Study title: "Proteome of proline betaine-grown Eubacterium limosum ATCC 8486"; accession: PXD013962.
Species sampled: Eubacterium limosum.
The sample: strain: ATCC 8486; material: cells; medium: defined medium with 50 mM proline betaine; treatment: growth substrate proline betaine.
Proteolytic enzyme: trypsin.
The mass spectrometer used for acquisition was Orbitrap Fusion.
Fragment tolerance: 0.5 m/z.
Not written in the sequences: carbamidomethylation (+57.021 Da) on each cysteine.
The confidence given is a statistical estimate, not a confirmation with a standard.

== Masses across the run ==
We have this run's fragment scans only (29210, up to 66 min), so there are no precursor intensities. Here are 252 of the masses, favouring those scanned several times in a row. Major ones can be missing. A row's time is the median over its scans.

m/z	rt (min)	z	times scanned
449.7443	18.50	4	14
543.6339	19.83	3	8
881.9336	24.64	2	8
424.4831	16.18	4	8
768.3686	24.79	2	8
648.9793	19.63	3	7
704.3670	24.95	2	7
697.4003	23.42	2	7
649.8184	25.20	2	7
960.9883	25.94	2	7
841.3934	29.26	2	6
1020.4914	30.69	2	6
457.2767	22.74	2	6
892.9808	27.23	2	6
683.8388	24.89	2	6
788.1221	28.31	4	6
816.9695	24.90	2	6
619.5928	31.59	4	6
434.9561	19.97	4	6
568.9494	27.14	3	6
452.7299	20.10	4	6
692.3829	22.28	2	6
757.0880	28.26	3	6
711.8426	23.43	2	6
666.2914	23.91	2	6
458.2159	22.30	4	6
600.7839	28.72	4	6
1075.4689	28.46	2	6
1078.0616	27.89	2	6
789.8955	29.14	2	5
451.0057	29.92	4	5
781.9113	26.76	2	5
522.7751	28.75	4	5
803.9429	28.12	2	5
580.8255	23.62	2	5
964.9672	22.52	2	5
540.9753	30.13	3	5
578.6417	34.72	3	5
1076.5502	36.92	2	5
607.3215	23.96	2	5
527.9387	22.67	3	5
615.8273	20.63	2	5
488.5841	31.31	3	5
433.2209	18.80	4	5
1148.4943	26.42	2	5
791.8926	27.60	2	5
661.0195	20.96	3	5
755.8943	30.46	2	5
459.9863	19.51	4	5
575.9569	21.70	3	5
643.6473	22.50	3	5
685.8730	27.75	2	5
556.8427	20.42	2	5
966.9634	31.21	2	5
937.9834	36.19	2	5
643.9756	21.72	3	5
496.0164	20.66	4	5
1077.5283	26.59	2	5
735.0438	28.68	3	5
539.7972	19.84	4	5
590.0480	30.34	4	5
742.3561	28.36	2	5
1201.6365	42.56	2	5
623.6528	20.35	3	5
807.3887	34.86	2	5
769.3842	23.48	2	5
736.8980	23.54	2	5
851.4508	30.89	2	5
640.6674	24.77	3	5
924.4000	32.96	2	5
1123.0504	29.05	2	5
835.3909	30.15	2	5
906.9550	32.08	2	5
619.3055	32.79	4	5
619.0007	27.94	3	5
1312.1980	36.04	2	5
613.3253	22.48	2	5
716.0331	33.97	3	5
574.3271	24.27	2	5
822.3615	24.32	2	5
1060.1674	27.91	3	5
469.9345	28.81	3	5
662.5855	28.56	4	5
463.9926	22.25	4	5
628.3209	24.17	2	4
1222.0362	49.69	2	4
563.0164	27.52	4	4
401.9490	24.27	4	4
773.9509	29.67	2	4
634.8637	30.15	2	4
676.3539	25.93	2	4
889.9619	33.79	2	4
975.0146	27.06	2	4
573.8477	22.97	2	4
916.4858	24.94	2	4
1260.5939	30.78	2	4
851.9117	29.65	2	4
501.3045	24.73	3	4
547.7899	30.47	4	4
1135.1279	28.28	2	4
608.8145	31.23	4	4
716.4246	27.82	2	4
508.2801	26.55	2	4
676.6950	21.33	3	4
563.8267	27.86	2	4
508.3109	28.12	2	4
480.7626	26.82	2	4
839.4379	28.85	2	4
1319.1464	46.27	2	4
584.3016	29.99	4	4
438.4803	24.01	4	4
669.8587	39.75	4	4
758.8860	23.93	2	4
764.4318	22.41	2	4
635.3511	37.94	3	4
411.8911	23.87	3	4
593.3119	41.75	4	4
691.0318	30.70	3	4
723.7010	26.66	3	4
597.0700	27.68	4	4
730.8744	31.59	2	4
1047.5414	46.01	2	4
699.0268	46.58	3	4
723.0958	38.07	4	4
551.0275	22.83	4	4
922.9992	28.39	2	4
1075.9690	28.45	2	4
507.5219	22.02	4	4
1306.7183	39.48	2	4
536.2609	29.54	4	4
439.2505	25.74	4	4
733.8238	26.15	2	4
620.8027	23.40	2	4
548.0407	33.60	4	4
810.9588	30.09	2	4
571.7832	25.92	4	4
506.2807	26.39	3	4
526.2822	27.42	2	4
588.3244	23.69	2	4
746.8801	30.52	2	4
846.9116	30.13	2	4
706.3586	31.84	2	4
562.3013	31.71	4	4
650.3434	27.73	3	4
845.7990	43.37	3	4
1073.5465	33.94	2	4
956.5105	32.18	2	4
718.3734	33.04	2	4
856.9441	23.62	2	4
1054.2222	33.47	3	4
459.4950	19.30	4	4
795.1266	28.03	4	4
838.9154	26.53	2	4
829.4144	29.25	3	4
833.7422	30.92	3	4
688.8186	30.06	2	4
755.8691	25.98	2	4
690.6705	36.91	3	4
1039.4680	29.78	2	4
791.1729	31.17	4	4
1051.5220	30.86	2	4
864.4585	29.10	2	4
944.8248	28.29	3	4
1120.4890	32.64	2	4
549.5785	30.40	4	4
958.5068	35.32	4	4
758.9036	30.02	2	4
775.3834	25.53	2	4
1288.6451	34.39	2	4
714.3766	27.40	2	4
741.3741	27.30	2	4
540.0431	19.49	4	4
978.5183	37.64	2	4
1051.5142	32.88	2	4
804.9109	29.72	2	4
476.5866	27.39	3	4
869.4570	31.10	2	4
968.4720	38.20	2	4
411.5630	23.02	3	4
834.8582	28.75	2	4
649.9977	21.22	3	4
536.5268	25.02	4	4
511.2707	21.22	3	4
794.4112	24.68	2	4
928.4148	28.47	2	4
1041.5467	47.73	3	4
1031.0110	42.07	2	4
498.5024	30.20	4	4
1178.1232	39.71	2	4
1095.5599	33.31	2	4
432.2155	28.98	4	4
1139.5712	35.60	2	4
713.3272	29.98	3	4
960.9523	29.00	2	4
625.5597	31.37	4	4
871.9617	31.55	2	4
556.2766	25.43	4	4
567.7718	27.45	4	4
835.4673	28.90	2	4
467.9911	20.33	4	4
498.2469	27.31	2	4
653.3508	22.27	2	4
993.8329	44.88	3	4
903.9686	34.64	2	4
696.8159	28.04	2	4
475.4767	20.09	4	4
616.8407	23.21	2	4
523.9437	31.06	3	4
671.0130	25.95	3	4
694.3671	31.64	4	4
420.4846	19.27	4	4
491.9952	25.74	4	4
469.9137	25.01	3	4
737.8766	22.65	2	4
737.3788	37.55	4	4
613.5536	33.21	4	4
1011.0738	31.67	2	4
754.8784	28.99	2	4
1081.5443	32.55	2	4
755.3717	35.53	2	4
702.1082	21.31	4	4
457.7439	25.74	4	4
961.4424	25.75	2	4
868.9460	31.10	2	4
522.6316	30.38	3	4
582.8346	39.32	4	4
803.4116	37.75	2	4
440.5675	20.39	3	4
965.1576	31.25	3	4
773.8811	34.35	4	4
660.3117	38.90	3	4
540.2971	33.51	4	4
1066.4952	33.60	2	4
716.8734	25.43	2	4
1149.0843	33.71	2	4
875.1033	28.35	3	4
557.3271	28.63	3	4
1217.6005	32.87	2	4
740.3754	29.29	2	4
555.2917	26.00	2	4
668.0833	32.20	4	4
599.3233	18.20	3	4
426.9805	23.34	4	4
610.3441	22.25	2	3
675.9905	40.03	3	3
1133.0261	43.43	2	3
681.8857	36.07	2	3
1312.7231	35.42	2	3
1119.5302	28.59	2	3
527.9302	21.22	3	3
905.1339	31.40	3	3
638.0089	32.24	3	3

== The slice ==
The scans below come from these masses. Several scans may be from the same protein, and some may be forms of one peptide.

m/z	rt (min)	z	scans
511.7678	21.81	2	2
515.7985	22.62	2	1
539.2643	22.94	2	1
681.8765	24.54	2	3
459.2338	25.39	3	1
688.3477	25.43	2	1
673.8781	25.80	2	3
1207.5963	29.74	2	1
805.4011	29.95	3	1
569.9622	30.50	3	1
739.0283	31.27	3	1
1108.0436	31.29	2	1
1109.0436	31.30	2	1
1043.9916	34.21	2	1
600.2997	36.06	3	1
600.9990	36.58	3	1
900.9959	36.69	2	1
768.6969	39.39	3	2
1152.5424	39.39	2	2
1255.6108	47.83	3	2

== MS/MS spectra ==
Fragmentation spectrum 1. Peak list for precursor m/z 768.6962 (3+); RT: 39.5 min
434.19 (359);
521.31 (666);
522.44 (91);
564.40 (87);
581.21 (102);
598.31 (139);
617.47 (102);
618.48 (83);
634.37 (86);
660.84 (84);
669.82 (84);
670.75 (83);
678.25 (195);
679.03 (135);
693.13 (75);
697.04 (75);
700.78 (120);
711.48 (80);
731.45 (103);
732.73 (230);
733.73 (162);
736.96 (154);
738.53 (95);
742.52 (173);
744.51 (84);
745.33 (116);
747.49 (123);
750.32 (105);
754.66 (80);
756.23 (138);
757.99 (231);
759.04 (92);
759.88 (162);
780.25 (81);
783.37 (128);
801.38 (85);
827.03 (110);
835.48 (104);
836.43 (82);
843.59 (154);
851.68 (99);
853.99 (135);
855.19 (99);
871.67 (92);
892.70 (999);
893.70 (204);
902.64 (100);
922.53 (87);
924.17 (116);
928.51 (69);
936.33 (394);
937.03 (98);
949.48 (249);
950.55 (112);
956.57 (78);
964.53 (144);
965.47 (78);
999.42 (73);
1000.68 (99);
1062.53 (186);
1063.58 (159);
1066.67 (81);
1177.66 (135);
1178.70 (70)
Plausible peptides:
1) IGAENIFGFLDYSDQISGSDR: 0.90
Protein: Carbon monoxide dehydrogenase (B2M23_08405, A0AAC9W347)
Fragment ions: 434.19 = y4, 521.31 = y5, 634.37 = y6, 564.40 = y10++, 678.25 = y12++, 853.99 = y15++, 598.31 = b6, 949.48 = b9, 1062.53 = b10, 1177.66 = b11, 892.70 = b16++, 936.33 = b17++, 827.03 = b15-H2O++, 745.33 = b7 or y7-NH3, 964.53 = y9 or b18++, 522.44 = y5 13C, 950.55 = b9 13C, 1063.58 = b10 13C, 1178.70 = b11 13C

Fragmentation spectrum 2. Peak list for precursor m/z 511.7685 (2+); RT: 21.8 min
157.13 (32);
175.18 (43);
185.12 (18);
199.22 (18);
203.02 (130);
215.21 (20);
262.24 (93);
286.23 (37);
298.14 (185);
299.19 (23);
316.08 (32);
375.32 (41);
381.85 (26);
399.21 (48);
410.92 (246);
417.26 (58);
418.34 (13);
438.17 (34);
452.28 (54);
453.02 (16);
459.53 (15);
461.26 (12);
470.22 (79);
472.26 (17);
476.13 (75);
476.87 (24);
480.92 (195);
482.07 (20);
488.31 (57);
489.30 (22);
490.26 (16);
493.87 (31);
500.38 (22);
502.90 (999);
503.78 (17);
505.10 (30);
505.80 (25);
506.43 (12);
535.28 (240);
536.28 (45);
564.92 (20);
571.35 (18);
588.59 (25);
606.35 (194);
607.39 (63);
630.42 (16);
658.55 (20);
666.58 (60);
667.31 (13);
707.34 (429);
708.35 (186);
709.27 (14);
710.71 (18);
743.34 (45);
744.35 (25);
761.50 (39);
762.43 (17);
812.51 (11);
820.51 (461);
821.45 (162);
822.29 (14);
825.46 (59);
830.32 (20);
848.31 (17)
Plausible peptides:
1) TTITACLSR: 0.99
Protein: Carbon monoxide dehydrogenase (B2M23_08405, A0AAC9W347)
Fragment ions: 262.24 = y2, 375.32 = y3, 535.28 = y4, 606.35 = y5, 707.34 = y6, 820.51 = y7, 410.92 = y7++, 203.02 = b2, 316.08 = b3, 417.26 = b4, 488.31 = b5, 761.50 = b7, 157.13 = y1-H2O, 298.14 = b3-H2O, 399.21 = b4-H2O, 470.22 = b5-H2O, 743.34 = b7-H2O, 502.90 = prec-H2O++, 418.34 = b4 13C, 489.30 = b5 13C, 536.28 = y4 13C, 607.39 = y5 13C, 708.35 = y6 13C, 744.35 = b7-H2O 13C, 762.43 = b7 13C, 821.45 = y7 13C

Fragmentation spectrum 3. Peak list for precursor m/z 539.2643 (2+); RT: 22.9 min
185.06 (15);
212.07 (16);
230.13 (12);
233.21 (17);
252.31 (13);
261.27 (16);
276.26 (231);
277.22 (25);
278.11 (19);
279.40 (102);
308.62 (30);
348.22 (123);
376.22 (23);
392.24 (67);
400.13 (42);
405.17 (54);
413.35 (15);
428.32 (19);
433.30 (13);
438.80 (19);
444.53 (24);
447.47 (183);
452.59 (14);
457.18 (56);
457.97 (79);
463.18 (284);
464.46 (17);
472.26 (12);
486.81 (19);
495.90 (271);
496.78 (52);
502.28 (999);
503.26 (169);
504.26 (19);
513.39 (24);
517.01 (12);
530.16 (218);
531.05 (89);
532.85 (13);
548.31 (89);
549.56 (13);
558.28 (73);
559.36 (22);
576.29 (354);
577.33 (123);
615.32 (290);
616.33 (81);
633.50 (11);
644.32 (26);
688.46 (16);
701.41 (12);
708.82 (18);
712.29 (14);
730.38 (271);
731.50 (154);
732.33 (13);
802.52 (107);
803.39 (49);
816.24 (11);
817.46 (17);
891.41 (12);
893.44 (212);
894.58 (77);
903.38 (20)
Plausible peptides:
1) SPYDIPETR: 0.99
Protein: Carbon monoxide dehydrogenase (B2M23_08405, A0AAC9W347)
Fragment ions: 276.26 = y2, 405.17 = y3, 502.28 = y4, 615.32 = y5, 730.38 = y6, 893.44 = y7, 447.47 = y7++, 495.90 = y8++, 348.22 = b3, 463.18 = b4, 576.29 = b5, 802.52 = b7, 903.38 = b8, 558.28 = b5-H2O, 548.31 = a5, 530.16 = prec-H2O++, 503.26 = y4 13C, 559.36 = b5-H2O 13C, 577.33 = b5 13C, 616.33 = y5 13C, 731.50 = y6 13C, 803.39 = b7 13C, 894.58 = y7 13C

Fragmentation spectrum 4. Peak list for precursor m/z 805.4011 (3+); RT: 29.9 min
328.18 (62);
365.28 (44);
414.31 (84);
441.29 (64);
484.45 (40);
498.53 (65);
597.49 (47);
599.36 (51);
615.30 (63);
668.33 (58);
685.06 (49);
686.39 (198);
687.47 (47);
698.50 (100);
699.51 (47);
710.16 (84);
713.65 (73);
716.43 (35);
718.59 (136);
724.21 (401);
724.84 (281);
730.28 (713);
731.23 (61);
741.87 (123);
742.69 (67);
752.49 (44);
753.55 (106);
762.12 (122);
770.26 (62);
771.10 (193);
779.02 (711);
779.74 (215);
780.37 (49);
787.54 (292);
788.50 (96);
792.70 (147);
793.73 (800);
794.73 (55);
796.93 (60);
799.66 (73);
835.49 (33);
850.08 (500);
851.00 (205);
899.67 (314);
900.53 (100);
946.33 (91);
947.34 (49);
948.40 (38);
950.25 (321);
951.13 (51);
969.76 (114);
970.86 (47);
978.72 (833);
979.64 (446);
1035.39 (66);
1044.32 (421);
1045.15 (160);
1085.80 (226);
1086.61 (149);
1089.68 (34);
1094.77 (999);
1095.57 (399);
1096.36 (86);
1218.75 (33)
Plausible peptides:
1) LLTMGTVDTGGGGCVCPEHVLLK: 0.99
Protein: Carbon monoxide dehydrogenase (B2M23_08405, A0AAC9W347)
Fragment ions: 835.49 = y7, 685.06 = y12++, 713.65 = y13++, 741.87 = y14++, 792.70 = y15++, 850.08 = y16++, 899.67 = y17++, 950.25 = y18++, 978.72 = y19++, 1044.32 = y20++, 730.28 = y21+++, 328.18 = b3, 716.43 = b7, 710.16 = b15++, 441.29 = b4-H2O, 599.36 = b6-H2O, 698.50 = b7-H2O, 1094.77 = y21++ or y9, 699.51 = b7-H2O 13C

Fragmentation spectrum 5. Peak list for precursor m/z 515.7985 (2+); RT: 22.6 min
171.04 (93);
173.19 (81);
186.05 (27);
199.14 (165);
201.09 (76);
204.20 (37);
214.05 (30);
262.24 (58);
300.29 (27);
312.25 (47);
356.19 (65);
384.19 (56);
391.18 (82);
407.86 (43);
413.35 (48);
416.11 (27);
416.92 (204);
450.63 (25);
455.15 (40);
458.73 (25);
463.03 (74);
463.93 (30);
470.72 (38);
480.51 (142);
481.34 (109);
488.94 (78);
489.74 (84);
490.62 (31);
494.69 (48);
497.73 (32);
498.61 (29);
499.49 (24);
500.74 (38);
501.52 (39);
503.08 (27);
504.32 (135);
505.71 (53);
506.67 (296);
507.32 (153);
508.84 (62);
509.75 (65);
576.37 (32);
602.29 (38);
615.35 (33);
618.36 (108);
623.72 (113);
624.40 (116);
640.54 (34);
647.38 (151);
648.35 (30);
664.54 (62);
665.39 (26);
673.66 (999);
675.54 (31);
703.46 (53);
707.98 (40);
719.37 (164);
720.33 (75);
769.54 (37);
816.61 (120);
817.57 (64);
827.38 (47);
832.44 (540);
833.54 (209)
Plausible peptides:
1) VVLTNIESR: 0.99
Protein: Thioesterase (B2M23_07560, A0A0U3FUE7)
Fragment ions: 262.24 = y2, 391.18 = y3, 504.32 = y4, 618.36 = y5, 719.37 = y6, 832.44 = y7, 416.92 = y7++, 199.14 = b2, 312.25 = b3, 413.35 = b4, 640.54 = b6, 769.54 = b7, 171.04 = a2, 506.67 = prec-H2O++, 720.33 = y6 13C, 833.54 = y7 13C

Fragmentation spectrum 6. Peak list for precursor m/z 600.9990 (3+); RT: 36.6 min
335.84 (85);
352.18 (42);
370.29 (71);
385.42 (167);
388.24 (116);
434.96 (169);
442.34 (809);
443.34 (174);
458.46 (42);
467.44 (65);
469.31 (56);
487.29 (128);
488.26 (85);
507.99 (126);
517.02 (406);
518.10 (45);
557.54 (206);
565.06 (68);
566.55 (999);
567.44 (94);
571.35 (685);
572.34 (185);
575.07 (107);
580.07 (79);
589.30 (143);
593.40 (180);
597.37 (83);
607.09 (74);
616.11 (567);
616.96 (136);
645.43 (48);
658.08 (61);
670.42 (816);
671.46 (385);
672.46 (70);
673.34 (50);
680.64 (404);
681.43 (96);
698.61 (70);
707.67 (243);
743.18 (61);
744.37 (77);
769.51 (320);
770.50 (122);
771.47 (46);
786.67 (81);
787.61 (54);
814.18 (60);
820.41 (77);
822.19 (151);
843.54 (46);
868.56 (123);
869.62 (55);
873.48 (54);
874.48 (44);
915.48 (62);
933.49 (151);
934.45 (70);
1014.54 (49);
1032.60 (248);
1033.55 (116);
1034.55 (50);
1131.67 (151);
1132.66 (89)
Plausible peptides:
1) GTASAVDAFIVVVEPGIR: 0.99
Protein: Carbon monoxide dehydrogenase (B2M23_08405, A0AAC9W347)
Fragment ions: 442.34 = y4, 571.35 = y5, 670.42 = y6, 335.84 = y6++, 769.51 = y7, 385.42 = y7++, 868.56 = y8, 434.96 = y8++, 565.06 = y10++, 658.08 = y12++, 707.67 = y13++, 743.18 = y14++, 786.67 = y15++, 822.19 = y16++, 388.24 = b5, 487.29 = b6, 820.41 = b9, 933.49 = b10, 467.44 = b10++, 1032.60 = b11, 517.02 = b11++, 1131.67 = b12, 566.55 = b12++, 616.11 = b13++, 680.64 = b14++, 814.18 = b17++, 370.29 = b5-H2O, 469.31 = b6-H2O, 915.48 = b10-H2O, 458.46 = b10-H2O++, 1014.54 = b11-H2O, 507.99 = b11-H2O++, 557.54 = b12-H2O++, 443.34 = y4 13C, 572.34 = y5 13C, 671.46 = y6 13C, 770.50 = y7 13C, 869.62 = y8 13C, 934.45 = b10 13C, 1033.55 = b11 13C, 1132.66 = b12 13C

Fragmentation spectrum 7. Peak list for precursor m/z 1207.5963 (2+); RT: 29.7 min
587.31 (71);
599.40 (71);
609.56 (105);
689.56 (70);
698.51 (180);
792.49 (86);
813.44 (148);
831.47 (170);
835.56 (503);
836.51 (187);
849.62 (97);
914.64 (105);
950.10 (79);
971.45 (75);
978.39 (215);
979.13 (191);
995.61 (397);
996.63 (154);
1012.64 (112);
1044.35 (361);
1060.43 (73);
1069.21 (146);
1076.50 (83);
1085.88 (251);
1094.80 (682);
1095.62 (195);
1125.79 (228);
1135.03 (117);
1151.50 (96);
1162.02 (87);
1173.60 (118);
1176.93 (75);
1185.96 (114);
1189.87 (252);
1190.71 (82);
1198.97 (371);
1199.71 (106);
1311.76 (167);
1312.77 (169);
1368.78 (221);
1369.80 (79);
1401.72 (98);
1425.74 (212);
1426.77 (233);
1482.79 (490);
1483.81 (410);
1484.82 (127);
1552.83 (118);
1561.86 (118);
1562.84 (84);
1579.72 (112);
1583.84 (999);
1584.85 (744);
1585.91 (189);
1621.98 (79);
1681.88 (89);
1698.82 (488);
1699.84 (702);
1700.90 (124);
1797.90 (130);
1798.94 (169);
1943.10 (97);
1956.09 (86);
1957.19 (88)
Same neutral mass as scan 4, at another charge and at about the same time. The peaks in common include that scan's y7, y15++, y18++ and y20++.
Plausible peptides:
1) LLTMGTVDTGGGGCVCPEHVLLK: 0.99
Protein: Carbon monoxide dehydrogenase (B2M23_08405, A0AAC9W347)
Fragment ions: 609.56 = y5, 835.56 = y7, 995.61 = y8, 1311.76 = y11, 1368.78 = y12, 1425.74 = y13, 1482.79 = y14, 1583.84 = y15, 792.49 = y15++, 1698.82 = y16, 1797.90 = y17, 950.10 = y18++, 1956.09 = y19, 1044.35 = y20++, 831.47 = b8, 1579.72 = b16, 1681.88 = y16-NH3, 599.40 = b6-H2O, 698.51 = b7-H2O, 813.44 = b8-H2O, 914.64 = b9-H2O, 971.45 = b10-H2O, 1401.72 = b15-H2O, 1094.80 = y9 or y21++, 1198.97 = prec-H2O++, 836.51 = y7 13C, 996.63 = y8 13C, 1312.77 = y11 13C, 1369.80 = y12 13C, 1426.77 = y13 13C, 1483.81 = y14 13C, 1584.85 = y15 13C, 1798.94 = y17 13C, 1957.19 = y19 13C

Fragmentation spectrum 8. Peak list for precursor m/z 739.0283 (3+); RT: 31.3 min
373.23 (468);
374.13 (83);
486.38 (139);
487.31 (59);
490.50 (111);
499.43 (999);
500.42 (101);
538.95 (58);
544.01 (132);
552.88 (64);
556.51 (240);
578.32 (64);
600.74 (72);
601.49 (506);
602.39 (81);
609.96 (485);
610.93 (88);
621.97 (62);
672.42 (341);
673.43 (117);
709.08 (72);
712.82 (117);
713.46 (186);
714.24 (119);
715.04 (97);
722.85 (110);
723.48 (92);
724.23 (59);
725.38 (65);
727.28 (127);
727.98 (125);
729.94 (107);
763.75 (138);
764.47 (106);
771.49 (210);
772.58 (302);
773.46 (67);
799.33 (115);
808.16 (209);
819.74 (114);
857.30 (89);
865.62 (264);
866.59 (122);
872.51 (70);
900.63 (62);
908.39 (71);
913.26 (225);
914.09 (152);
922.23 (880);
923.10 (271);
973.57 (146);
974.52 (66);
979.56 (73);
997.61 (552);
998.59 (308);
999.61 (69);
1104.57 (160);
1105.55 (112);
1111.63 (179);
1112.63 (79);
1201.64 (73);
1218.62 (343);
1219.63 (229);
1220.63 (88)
Plausible peptides:
1) KGTYGAFFTMNPEVADIPEK: 0.99
Protein: Carbon monoxide dehydrogenase (B2M23_08405, A0AAC9W347)
Fragment ions: 373.23 = y3, 486.38 = y4, 601.49 = y5, 672.42 = y6, 771.49 = y7, 900.63 = y8, 997.61 = y9, 499.43 = y9++, 1111.63 = y10, 556.51 = y10++, 621.97 = y11++, 819.74 = y14++, 578.32 = b6, 725.38 = b7, 872.51 = b8, 973.57 = b9, 1104.57 = b10, 552.88 = b10++, 1218.62 = b11, 609.96 = b11++, 722.85 = b13++, 772.58 = b14++, 808.16 = b15++, 865.62 = b16++, 922.23 = b17++, 979.56 = y9-H2O, 544.01 = b10-H2O++, 1201.64 = b11-NH3, 600.74 = b11-H2O++, 374.13 = y3 13C, 602.39 = y5 13C, 673.43 = y6 13C, 974.52 = b9 13C, 998.59 = y9 13C, 1105.55 = b10 13C, 1112.63 = y10 13C, 1219.63 = b11 13C

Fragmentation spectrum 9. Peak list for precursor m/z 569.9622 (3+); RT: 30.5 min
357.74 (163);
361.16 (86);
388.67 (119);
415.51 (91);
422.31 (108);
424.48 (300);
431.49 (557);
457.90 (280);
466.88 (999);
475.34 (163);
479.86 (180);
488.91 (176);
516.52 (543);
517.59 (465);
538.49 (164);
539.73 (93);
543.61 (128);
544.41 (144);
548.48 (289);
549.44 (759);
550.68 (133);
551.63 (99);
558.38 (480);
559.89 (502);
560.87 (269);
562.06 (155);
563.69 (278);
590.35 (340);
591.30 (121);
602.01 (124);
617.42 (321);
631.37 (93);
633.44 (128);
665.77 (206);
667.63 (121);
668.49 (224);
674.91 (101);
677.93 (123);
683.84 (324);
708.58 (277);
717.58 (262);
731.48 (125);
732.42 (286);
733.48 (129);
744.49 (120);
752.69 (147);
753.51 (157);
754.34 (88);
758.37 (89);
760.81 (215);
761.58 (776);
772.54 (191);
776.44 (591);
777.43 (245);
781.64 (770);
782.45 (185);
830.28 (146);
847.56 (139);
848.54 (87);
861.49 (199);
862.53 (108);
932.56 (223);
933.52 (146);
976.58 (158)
Plausible peptides:
1) RLDFTVEAWDTVQK: 0.99
Protein: Thioesterase (B2M23_07560, A0A0U3FUE7)
Fragment ions: 475.34 = y4, 590.35 = y5, 776.44 = y6, 847.56 = y7, 424.48 = y7++, 976.58 = y8, 488.91 = y8++, 538.49 = y9++, 633.44 = b5, 732.42 = b6, 861.49 = b7, 431.49 = b7++, 932.56 = b8, 466.88 = b8++, 559.89 = b9++, 617.42 = b10++, 717.58 = b12++, 781.64 = b13++, 591.30 = y5 13C, 733.48 = b6 13C, 777.43 = y6 13C, 848.54 = y7 13C, 862.53 = b7 13C, 933.52 = b8 13C

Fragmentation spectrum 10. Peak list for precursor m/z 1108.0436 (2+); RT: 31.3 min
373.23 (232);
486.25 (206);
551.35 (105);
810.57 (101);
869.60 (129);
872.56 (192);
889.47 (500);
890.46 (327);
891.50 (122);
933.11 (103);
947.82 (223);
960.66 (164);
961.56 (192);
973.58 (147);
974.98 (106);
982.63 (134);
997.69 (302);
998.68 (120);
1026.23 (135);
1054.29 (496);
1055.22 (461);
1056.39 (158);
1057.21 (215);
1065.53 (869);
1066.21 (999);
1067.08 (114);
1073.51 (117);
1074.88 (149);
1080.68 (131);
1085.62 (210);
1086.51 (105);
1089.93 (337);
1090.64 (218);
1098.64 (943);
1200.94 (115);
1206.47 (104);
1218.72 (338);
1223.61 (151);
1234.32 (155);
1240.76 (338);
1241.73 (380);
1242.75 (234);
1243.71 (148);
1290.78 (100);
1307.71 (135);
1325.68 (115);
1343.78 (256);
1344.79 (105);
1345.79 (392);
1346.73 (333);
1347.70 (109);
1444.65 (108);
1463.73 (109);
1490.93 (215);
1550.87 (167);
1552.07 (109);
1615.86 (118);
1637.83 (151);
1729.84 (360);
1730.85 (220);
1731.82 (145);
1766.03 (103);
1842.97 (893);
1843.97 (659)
Same neutral mass as scan 8, in a different charge state and at about the same time. The peaks in common include scan 8's b8, b9, b11, y3 and y9.
Plausible peptides:
1) KGTYGAFFTMNPEVADIPEK: 0.90
Protein: Carbon monoxide dehydrogenase (B2M23_08405, A0AAC9W347)
Fragment ions: 373.23 = y3, 997.69 = y9, 1242.75 = y11, 1343.78 = y12, 1490.93 = y13, 1637.83 = y14, 1766.03 = y16, 872.56 = b8, 973.58 = b9, 1218.72 = b11, 1444.65 = b13, 1729.84 = b16, 1842.97 = b17, 1325.68 = y12-H2O, 810.57 = y14-H2O++, 1098.64 = prec-H2O++, 998.68 = y9 13C, 1243.71 = y11 13C, 1344.79 = y12 13C, 1730.85 = b16 13C, 1843.97 = b17 13C

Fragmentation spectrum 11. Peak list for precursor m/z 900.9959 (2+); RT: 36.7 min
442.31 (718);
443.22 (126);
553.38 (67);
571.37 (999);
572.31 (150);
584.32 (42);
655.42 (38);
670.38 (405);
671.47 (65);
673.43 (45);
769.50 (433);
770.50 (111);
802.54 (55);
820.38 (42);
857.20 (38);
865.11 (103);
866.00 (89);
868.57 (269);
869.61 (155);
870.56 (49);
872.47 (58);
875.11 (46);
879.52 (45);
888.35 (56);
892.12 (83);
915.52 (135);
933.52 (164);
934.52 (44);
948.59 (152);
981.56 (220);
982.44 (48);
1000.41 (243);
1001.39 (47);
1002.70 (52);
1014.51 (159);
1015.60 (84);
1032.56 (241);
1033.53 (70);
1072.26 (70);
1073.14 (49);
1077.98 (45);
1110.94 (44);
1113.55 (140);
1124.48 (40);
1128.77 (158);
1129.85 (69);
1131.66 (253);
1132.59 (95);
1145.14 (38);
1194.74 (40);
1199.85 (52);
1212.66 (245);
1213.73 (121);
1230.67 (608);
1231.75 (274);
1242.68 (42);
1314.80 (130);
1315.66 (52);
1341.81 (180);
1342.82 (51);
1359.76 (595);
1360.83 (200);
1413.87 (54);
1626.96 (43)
Same neutral mass as scan 6, at another charge and at about the same time. The peaks in common include scan 6's b10, b11, b12, y4, y5, y6, y7 and y8.
Plausible peptides:
1) GTASAVDAFIVVVEPGIR: 0.99
Protein: Carbon monoxide dehydrogenase (B2M23_08405, A0AAC9W347)
Fragment ions: 442.31 = y4, 571.37 = y5, 670.38 = y6, 769.50 = y7, 868.57 = y8, 981.56 = y9, 1128.77 = y10, 1199.85 = y11, 1314.80 = y12, 1413.87 = y13, 872.47 = y17++, 673.43 = b8, 820.38 = b9, 933.52 = b10, 1032.56 = b11, 1131.66 = b12, 1230.67 = b13, 1359.76 = b14, 1626.96 = b17, 553.38 = y5-H2O, 584.32 = b7-H2O, 655.42 = b8-H2O, 802.54 = b9-H2O, 915.52 = b10-H2O, 1014.51 = b11-H2O, 1113.55 = b12-H2O, 1212.66 = b13-H2O, 1341.81 = b14-H2O, 892.12 = prec-H2O++, 443.22 = y4 13C, 572.31 = y5 13C, 671.47 = y6 13C, 770.50 = y7 13C, 869.61 = y8 13C, 934.52 = b10 13C, 982.44 = y9 13C, 1015.60 = b11-H2O 13C, 1033.53 = b11 13C, 1129.85 = y10 13C, 1132.59 = b12 13C, 1213.73 = b13-H2O 13C, 1231.75 = b13 13C, 1315.66 = y12 13C, 1342.82 = b14-H2O 13C, 1360.83 = b14 13C

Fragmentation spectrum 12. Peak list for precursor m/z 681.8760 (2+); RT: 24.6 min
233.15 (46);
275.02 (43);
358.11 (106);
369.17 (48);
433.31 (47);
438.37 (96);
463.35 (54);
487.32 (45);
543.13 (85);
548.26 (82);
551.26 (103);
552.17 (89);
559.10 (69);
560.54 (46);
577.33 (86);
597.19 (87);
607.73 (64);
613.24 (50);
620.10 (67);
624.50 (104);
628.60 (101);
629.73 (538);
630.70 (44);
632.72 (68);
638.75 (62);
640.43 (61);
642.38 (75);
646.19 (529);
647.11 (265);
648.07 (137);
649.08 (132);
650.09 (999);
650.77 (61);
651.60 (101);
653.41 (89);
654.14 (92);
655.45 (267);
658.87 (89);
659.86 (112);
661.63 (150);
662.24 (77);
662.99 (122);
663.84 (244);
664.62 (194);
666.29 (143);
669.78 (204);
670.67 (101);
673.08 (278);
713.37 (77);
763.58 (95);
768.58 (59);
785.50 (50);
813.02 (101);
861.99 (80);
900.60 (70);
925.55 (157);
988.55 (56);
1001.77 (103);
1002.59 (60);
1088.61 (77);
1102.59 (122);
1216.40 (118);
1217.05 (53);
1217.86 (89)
Plausible peptides:
1) M(ox)LTTHLVLYQK: 0.99
Protein: Carbon monoxide dehydrogenase (B2M23_08405, A0AAC9W347)
Fragment ions: 275.02 = y2, 438.37 = y3, 551.26 = y4, 650.09 = y5, 763.58 = y6, 900.60 = y7, 1001.77 = y8, 1102.59 = y9, 713.37 = b6, 925.55 = b8, 1088.61 = b9, 1216.40 = b10, 233.15 = a2, 673.08 = prec-H2O++, 1002.59 = y8 13C

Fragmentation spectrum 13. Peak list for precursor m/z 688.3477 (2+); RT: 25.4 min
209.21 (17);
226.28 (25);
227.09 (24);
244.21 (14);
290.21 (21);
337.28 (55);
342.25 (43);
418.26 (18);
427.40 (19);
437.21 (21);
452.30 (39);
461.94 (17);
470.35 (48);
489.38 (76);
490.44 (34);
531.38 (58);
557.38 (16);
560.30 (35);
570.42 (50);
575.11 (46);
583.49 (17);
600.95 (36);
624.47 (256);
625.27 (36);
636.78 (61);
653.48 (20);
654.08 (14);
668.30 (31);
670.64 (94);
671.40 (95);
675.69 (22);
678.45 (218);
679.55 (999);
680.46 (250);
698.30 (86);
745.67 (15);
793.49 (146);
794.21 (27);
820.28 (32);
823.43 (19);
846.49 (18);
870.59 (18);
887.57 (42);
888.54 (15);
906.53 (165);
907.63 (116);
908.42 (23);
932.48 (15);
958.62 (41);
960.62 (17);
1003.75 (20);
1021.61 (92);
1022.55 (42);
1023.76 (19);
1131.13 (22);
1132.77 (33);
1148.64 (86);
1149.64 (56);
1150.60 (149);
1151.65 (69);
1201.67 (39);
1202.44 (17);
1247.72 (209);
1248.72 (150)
Plausible peptides:
1) KPEDIDFLNER: 0.99
Protein: Carbon monoxide dehydrogenase (B2M23_08405, A0AAC9W347)
Fragment ions: 418.26 = y3, 531.38 = y4, 678.45 = y5, 793.49 = y6, 906.53 = y7, 1021.61 = y8, 1150.60 = y9, 1247.72 = y10, 624.47 = y10++, 226.28 = b2, 470.35 = b4, 583.49 = b5, 698.30 = b6, 958.62 = b8, 1201.67 = b10, 209.21 = b2-NH3, 337.28 = b3-H2O, 452.30 = b4-H2O, 679.55 = prec-H2O++, 907.63 = y7 13C, 1022.55 = y8 13C, 1151.65 = y9 13C, 1248.72 = y10 13C

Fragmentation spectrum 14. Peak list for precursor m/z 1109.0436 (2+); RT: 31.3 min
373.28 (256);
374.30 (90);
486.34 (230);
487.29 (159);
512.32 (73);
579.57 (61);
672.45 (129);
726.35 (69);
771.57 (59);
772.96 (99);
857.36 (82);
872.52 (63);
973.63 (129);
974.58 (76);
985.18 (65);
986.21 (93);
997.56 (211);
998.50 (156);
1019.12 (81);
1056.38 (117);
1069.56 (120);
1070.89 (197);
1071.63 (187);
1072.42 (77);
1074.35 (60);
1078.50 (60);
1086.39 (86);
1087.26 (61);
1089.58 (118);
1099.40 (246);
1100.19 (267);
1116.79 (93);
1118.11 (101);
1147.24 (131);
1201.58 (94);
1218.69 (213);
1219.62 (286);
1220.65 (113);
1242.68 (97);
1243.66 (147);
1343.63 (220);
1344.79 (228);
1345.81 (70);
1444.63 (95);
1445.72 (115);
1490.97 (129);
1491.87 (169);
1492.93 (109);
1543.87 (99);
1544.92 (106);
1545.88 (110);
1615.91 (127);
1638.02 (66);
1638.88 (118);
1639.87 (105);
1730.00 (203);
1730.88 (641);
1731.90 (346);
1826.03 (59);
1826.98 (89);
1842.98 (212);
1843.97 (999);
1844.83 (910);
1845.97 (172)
Plausible peptides:
1) KGTYGAFFTMNPEVADIPEK as its M+2 isotope: 0.85
Protein: Carbon monoxide dehydrogenase (B2M23_08405, A0AAC9W347)
Fragment ions: 373.28 = y3, 486.34 = y4, 672.45 = y6, 771.57 = y7, 997.56 = y9, 1242.68 = y11, 1343.63 = y12, 1490.97 = y13, 1638.02 = y14, 872.52 = b8, 973.63 = b9, 1218.69 = b11, 1444.63 = b13, 1543.87 = b14, 1730.00 = b16, 1842.98 = b17, 1201.58 = b11-NH3, 1826.03 = b17-NH3, 1099.40 = prec-H2O++, 374.30 = y3 13C, 974.58 = b9 13C, 998.50 = y9 13C, 1344.79 = y12 13C, 1544.92 = b14 13C

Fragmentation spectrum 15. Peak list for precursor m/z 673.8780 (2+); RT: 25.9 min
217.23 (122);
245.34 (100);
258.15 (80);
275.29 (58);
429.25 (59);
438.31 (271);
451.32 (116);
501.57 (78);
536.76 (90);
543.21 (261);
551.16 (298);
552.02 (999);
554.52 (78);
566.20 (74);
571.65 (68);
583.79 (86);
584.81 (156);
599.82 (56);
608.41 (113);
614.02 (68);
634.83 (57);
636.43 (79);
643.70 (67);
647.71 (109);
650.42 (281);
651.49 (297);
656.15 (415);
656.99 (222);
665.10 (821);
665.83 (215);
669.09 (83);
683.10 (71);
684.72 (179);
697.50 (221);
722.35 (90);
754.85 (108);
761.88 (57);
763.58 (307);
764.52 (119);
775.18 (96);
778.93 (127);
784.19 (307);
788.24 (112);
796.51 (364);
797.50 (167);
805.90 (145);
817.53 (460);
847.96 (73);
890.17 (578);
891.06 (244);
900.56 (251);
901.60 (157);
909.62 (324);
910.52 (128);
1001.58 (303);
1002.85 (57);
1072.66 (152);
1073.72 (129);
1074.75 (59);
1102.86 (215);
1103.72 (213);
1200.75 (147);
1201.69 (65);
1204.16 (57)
Relative to scan 12, this peptide measures about 16.00 Da lighter. Recurring here: that scan's y2, y3, y5, y6, y7 and y8. Moved by the same mass: scan 12's b6 to 697.50, b8 to 909.62, b9 to 1072.66, b10 to 1200.75.
Plausible peptides:
1) MLTTHLVLYQK: 0.99
Protein: Carbon monoxide dehydrogenase (B2M23_08405, A0AAC9W347)
Fragment ions: 275.29 = y2, 438.31 = y3, 650.42 = y5, 763.58 = y6, 900.56 = y7, 1001.58 = y8, 501.57 = y8++, 552.02 = y9++, 608.41 = y10++, 245.34 = b2, 697.50 = b6, 796.51 = b7, 909.62 = b8, 1072.66 = b9, 1200.75 = b10, 258.15 = y2-NH3, 429.25 = b4-H2O, 566.20 = b5-H2O, 217.23 = a2, 665.10 = prec-H2O++, 764.52 = y6 13C, 797.50 = b7 13C, 901.60 = y7 13C, 910.52 = b8 13C, 1073.72 = b9 13C, 1201.69 = b10 13C

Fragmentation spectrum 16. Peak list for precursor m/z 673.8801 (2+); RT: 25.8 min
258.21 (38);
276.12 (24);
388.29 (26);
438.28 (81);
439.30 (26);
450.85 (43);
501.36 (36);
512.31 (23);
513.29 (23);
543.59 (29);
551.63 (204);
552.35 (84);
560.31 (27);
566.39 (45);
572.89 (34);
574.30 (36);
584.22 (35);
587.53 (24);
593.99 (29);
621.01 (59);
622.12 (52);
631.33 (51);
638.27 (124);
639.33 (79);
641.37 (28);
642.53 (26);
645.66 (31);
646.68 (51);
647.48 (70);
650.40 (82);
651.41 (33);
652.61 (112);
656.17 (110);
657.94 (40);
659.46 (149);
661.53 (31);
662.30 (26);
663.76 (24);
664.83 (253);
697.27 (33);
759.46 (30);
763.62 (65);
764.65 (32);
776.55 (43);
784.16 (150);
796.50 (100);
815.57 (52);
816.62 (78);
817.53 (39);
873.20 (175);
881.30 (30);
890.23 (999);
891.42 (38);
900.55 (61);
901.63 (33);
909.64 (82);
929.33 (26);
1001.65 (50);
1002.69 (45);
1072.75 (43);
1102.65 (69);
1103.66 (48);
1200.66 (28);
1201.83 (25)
The same precursor as scan 15 and at about the same time. The peaks in common include scan 15's b9, b10, y3, y5, y6, y7, y8 and y8++.
Plausible peptides:
1) MLTTHLVLYQK: 0.99
Protein: Carbon monoxide dehydrogenase (B2M23_08405, A0AAC9W347)
Fragment ions: 438.28 = y3, 650.40 = y5, 763.62 = y6, 900.55 = y7, 450.85 = y7++, 1001.65 = y8, 501.36 = y8++, 1102.65 = y9, 796.50 = b7, 909.64 = b8, 1072.75 = b9, 1200.66 = b10, 258.21 = y2-NH3, 566.39 = b5-H2O, 664.83 = prec-H2O++, 439.30 = y3 13C, 651.41 = y5 13C, 764.65 = y6 13C, 901.63 = y7 13C, 1103.66 = y9 13C, 1201.83 = b10 13C

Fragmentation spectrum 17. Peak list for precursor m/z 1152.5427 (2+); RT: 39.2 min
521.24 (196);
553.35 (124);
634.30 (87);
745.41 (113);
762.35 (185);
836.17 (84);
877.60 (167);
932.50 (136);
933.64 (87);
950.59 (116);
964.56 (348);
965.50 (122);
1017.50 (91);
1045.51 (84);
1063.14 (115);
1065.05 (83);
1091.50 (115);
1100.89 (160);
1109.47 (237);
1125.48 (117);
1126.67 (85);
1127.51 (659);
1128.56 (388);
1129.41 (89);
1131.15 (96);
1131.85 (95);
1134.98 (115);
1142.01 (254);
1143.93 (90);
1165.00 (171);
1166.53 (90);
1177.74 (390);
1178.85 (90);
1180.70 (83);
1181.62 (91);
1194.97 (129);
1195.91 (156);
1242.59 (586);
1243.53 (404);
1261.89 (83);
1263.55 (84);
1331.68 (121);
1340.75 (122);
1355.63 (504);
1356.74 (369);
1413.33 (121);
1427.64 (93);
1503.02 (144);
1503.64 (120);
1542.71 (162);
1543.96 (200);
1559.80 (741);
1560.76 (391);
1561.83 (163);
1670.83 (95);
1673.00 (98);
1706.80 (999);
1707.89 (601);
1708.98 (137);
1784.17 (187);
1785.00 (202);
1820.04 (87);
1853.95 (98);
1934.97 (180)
The same neutral mass as scan 1, in a different charge state and at about the same time. Recurring here: scan 1's b11, y5 and y6.
Plausible peptides:
1) IGAENIFGFLDYSDQISGSDR: 0.99
Protein: Carbon monoxide dehydrogenase (B2M23_08405, A0AAC9W347)
Fragment ions: 521.24 = y5, 634.30 = y6, 762.35 = y7, 877.60 = y8, 964.56 = y9, 1127.51 = y10, 1242.59 = y11, 1355.63 = y12, 1559.80 = y14, 1706.80 = y15, 1820.04 = y16, 745.41 = b7, 1177.74 = b11, 1340.75 = b12, 1427.64 = b13, 1542.71 = b14, 1670.83 = b15, 1109.47 = y10-H2O, 932.50 = b9-NH3, 1045.51 = b10-NH3, 1853.95 = b17-NH3, 1143.93 = prec-H2O++, 933.64 = b9-NH3 13C, 965.50 = y9 13C, 1128.56 = y10 13C, 1178.85 = b11 13C, 1243.53 = y11 13C, 1356.74 = y12 13C, 1560.76 = y14 13C, 1707.89 = y15 13C

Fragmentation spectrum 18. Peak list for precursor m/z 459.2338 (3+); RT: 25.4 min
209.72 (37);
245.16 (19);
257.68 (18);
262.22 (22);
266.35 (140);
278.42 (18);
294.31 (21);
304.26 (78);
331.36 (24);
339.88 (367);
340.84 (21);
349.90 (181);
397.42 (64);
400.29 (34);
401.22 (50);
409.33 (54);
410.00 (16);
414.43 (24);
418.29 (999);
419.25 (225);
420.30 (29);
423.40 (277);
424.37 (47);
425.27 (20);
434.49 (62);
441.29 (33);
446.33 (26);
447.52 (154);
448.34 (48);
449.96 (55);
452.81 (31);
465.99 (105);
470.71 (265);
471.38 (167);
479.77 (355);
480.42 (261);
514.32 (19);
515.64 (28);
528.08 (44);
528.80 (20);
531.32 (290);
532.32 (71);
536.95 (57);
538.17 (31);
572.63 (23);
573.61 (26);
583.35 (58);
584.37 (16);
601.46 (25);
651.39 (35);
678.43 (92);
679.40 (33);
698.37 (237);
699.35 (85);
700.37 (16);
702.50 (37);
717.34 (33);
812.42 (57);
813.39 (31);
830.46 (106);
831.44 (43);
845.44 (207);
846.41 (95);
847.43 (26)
The same neutral mass as scan 13, in a different charge state and at about the same time. The peaks in common include scan 13's b5, b6, y3, y4 and y5.
Plausible peptides:
1) KPEDIDFLNER: 0.99
Protein: Carbon monoxide dehydrogenase (B2M23_08405, A0AAC9W347)
Fragment ions: 304.26 = y2, 418.29 = y3, 531.32 = y4, 266.35 = y4++, 678.43 = y5, 339.88 = y5++, 397.42 = y6++, 583.35 = b5, 698.37 = b6, 349.90 = b6++, 845.44 = b7, 423.40 = b7++, 479.77 = b8++, 536.95 = b9++, 601.46 = b10++, 400.29 = y3-H2O, 401.22 = y3-NH3, 470.71 = b8-H2O++, 419.25 = y3 13C, 532.32 = y4 13C, 584.37 = b5 13C, 679.40 = y5 13C, 699.35 = b6 13C, 846.41 = b7 13C

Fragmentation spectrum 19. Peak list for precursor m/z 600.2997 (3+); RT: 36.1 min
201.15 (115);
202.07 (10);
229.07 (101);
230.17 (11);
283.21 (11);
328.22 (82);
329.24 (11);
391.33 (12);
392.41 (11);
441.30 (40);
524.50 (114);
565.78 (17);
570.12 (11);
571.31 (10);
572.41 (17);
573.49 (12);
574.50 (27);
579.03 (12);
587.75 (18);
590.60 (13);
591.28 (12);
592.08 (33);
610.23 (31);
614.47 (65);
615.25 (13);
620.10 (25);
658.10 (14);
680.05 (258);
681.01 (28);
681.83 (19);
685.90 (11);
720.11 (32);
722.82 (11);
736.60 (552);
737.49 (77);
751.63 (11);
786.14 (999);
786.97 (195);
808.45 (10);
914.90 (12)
Plausible peptides:
1) DIVIMDMEAGIEHLGR: 0.90
Protein: Carbon monoxide dehydrogenase (B2M23_08405, A0AAC9W347)
Fragment ions: 614.47 = y11++, 680.05 = y12++, 736.60 = y13++, 786.14 = y14++, 524.50 = y14+++, 229.07 = b2, 441.30 = b4, 201.15 = a2

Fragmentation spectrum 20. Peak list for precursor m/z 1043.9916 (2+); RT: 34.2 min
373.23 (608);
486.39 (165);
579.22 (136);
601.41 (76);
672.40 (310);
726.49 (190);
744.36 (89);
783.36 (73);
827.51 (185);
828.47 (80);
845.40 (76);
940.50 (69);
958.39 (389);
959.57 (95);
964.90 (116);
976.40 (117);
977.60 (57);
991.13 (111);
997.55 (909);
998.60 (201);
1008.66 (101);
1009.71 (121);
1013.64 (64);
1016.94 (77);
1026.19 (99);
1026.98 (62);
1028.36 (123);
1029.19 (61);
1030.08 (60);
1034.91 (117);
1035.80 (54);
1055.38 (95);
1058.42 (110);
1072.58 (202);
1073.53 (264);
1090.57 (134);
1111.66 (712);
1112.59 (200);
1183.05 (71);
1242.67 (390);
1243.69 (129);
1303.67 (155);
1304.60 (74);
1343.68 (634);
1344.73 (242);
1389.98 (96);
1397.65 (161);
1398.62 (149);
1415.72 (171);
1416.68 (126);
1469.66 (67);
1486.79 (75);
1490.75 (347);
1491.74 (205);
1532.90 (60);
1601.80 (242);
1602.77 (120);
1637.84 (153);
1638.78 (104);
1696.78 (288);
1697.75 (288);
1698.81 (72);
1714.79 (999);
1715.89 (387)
Relative to scan 8, the neutral mass is about 128.09 Da lighter. Recurring here: scan 8's y3, y4, y5, y6, y9 and y10. Shifted by that mass: scan 8's b8 to 744.36 (b7 here), b9 to 845.40 (b8 here), b10 to 976.40 (b9 here), b11 to 1090.57 (b10 here).
Plausible peptides:
1) GTYGAFFTMNPEVADIPEK: 0.99
Protein: Carbon monoxide dehydrogenase (B2M23_08405, A0AAC9W347)
Fragment ions: 373.23 = y3, 486.39 = y4, 601.41 = y5, 672.40 = y6, 997.55 = y9, 1111.66 = y10, 1242.67 = y11, 1343.68 = y12, 1490.75 = y13, 1637.84 = y14, 964.90 = y17++, 744.36 = b7, 845.40 = b8, 976.40 = b9, 1090.57 = b10, 1415.72 = b13, 1486.79 = b14, 1601.80 = b15, 1714.79 = b16, 579.22 = b6-H2O, 726.49 = b7-H2O, 827.51 = b8-H2O, 958.39 = b9-H2O, 1072.58 = b10-H2O, 1073.53 = b10-NH3, 1397.65 = b13-H2O, 1469.66 = b14-NH3, 1696.78 = b16-H2O, 1034.91 = prec-H2O++, 828.47 = b8-H2O 13C, 959.57 = b9-H2O 13C, 998.60 = y9 13C, 1112.59 = y10 13C, 1243.69 = y11 13C, 1344.73 = y12 13C, 1416.68 = b13 13C, 1491.74 = y13 13C, 1602.77 = b15 13C, 1638.78 = y14 13C, 1715.89 = b16 13C

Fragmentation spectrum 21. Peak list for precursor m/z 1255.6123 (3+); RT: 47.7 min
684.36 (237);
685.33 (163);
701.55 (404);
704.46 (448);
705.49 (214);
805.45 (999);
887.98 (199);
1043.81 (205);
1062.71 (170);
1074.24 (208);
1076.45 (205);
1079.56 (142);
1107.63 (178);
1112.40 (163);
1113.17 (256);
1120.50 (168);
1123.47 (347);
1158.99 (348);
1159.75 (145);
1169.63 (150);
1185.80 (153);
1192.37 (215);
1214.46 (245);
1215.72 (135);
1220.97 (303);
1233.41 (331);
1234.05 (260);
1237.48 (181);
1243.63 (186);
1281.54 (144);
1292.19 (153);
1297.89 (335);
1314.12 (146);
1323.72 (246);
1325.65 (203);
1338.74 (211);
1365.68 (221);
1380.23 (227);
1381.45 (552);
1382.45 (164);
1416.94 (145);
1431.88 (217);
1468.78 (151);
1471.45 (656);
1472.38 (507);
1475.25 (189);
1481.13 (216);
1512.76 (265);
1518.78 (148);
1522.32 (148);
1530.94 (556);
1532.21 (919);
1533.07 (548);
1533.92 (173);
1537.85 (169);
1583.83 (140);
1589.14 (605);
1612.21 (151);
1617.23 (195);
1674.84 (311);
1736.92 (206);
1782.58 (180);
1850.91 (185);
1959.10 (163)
Plausible peptides:
1) GFNVLAVDADPDANLGLALGMSEEMIDSITPISEMK as its M+1 isotope: 0.90
Protein: Carbon monoxide dehydrogenase (B2M23_08405, A0AAC9W347)
Fragment ions: 704.46 = y6, 805.45 = y7, 1120.50 = y10, 1233.41 = y11, 1532.21 = y29++, 1617.23 = y31++, 701.55 = b7, 1214.46 = b12, 1512.76 = b15, 1380.23 = b27++, 1530.94 = b30++, 1215.72 = y11-H2O, 684.36 = b7-NH3, 1062.71 = b22-H2O++, 1471.45 = b29-H2O++, 705.49 = y6 13C

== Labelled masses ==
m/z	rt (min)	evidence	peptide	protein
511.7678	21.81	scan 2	TTITACLSR	Carbon monoxide dehydrogenase (A0AAC9W347)
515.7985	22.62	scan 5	VVLTNIESR	Thioesterase (A0A0U3FUE7)
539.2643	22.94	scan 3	SPYDIPETR	Carbon monoxide dehydrogenase (A0AAC9W347)
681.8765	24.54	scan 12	M(ox)LTTHLVLYQK	Carbon monoxide dehydrogenase (A0AAC9W347)
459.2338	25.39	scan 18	KPEDIDFLNER	Carbon monoxide dehydrogenase (A0AAC9W347)
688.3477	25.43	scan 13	KPEDIDFLNER	Carbon monoxide dehydrogenase (A0AAC9W347)
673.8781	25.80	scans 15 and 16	MLTTHLVLYQK	Carbon monoxide dehydrogenase (A0AAC9W347)
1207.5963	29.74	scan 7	LLTMGTVDTGGGGCVCPEHVLLK	Carbon monoxide dehydrogenase (A0AAC9W347)
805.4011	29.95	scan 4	LLTMGTVDTGGGGCVCPEHVLLK	Carbon monoxide dehydrogenase (A0AAC9W347)
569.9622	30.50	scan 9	RLDFTVEAWDTVQK	Thioesterase (A0A0U3FUE7)
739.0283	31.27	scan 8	KGTYGAFFTMNPEVADIPEK	Carbon monoxide dehydrogenase (A0AAC9W347)
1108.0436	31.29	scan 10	KGTYGAFFTMNPEVADIPEK	Carbon monoxide dehydrogenase (A0AAC9W347)
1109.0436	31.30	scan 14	KGTYGAFFTMNPEVADIPEK as its M+2 isotope	Carbon monoxide dehydrogenase (A0AAC9W347)
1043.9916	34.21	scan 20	GTYGAFFTMNPEVADIPEK	Carbon monoxide dehydrogenase (A0AAC9W347)
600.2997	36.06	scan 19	DIVIMDMEAGIEHLGR	Carbon monoxide dehydrogenase (A0AAC9W347)
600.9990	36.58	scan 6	GTASAVDAFIVVVEPGIR	Carbon monoxide dehydrogenase (A0AAC9W347)
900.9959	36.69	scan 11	GTASAVDAFIVVVEPGIR	Carbon monoxide dehydrogenase (A0AAC9W347)
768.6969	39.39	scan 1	IGAENIFGFLDYSDQISGSDR	Carbon monoxide dehydrogenase (A0AAC9W347)
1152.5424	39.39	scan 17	IGAENIFGFLDYSDQISGSDR	Carbon monoxide dehydrogenase (A0AAC9W347)
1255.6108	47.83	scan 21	GFNVLAVDADPDANLGLALGMSEEMIDSITPISEMK as its M+1 isotope	Carbon monoxide dehydrogenase (A0AAC9W347)

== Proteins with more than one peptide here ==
- Scans 1, 2, 3, 4, 6, 7, 8, 10, 11, 12, 13, 14, 15, 16, 17, 18, 19, 20 and 21: 11 peptides of Carbon monoxide dehydrogenase (B2M23_08405, A0AAC9W347). These scans cover residues 14-22, 28-63, 74-93, 103-170, 199-230 and 234-242 of its 260 residues.
- Scans 5 and 9: 2 peptides of Thioesterase (B2M23_07560, A0A0U3FUE7). These scans cover residues 83-105 of its 132 residues.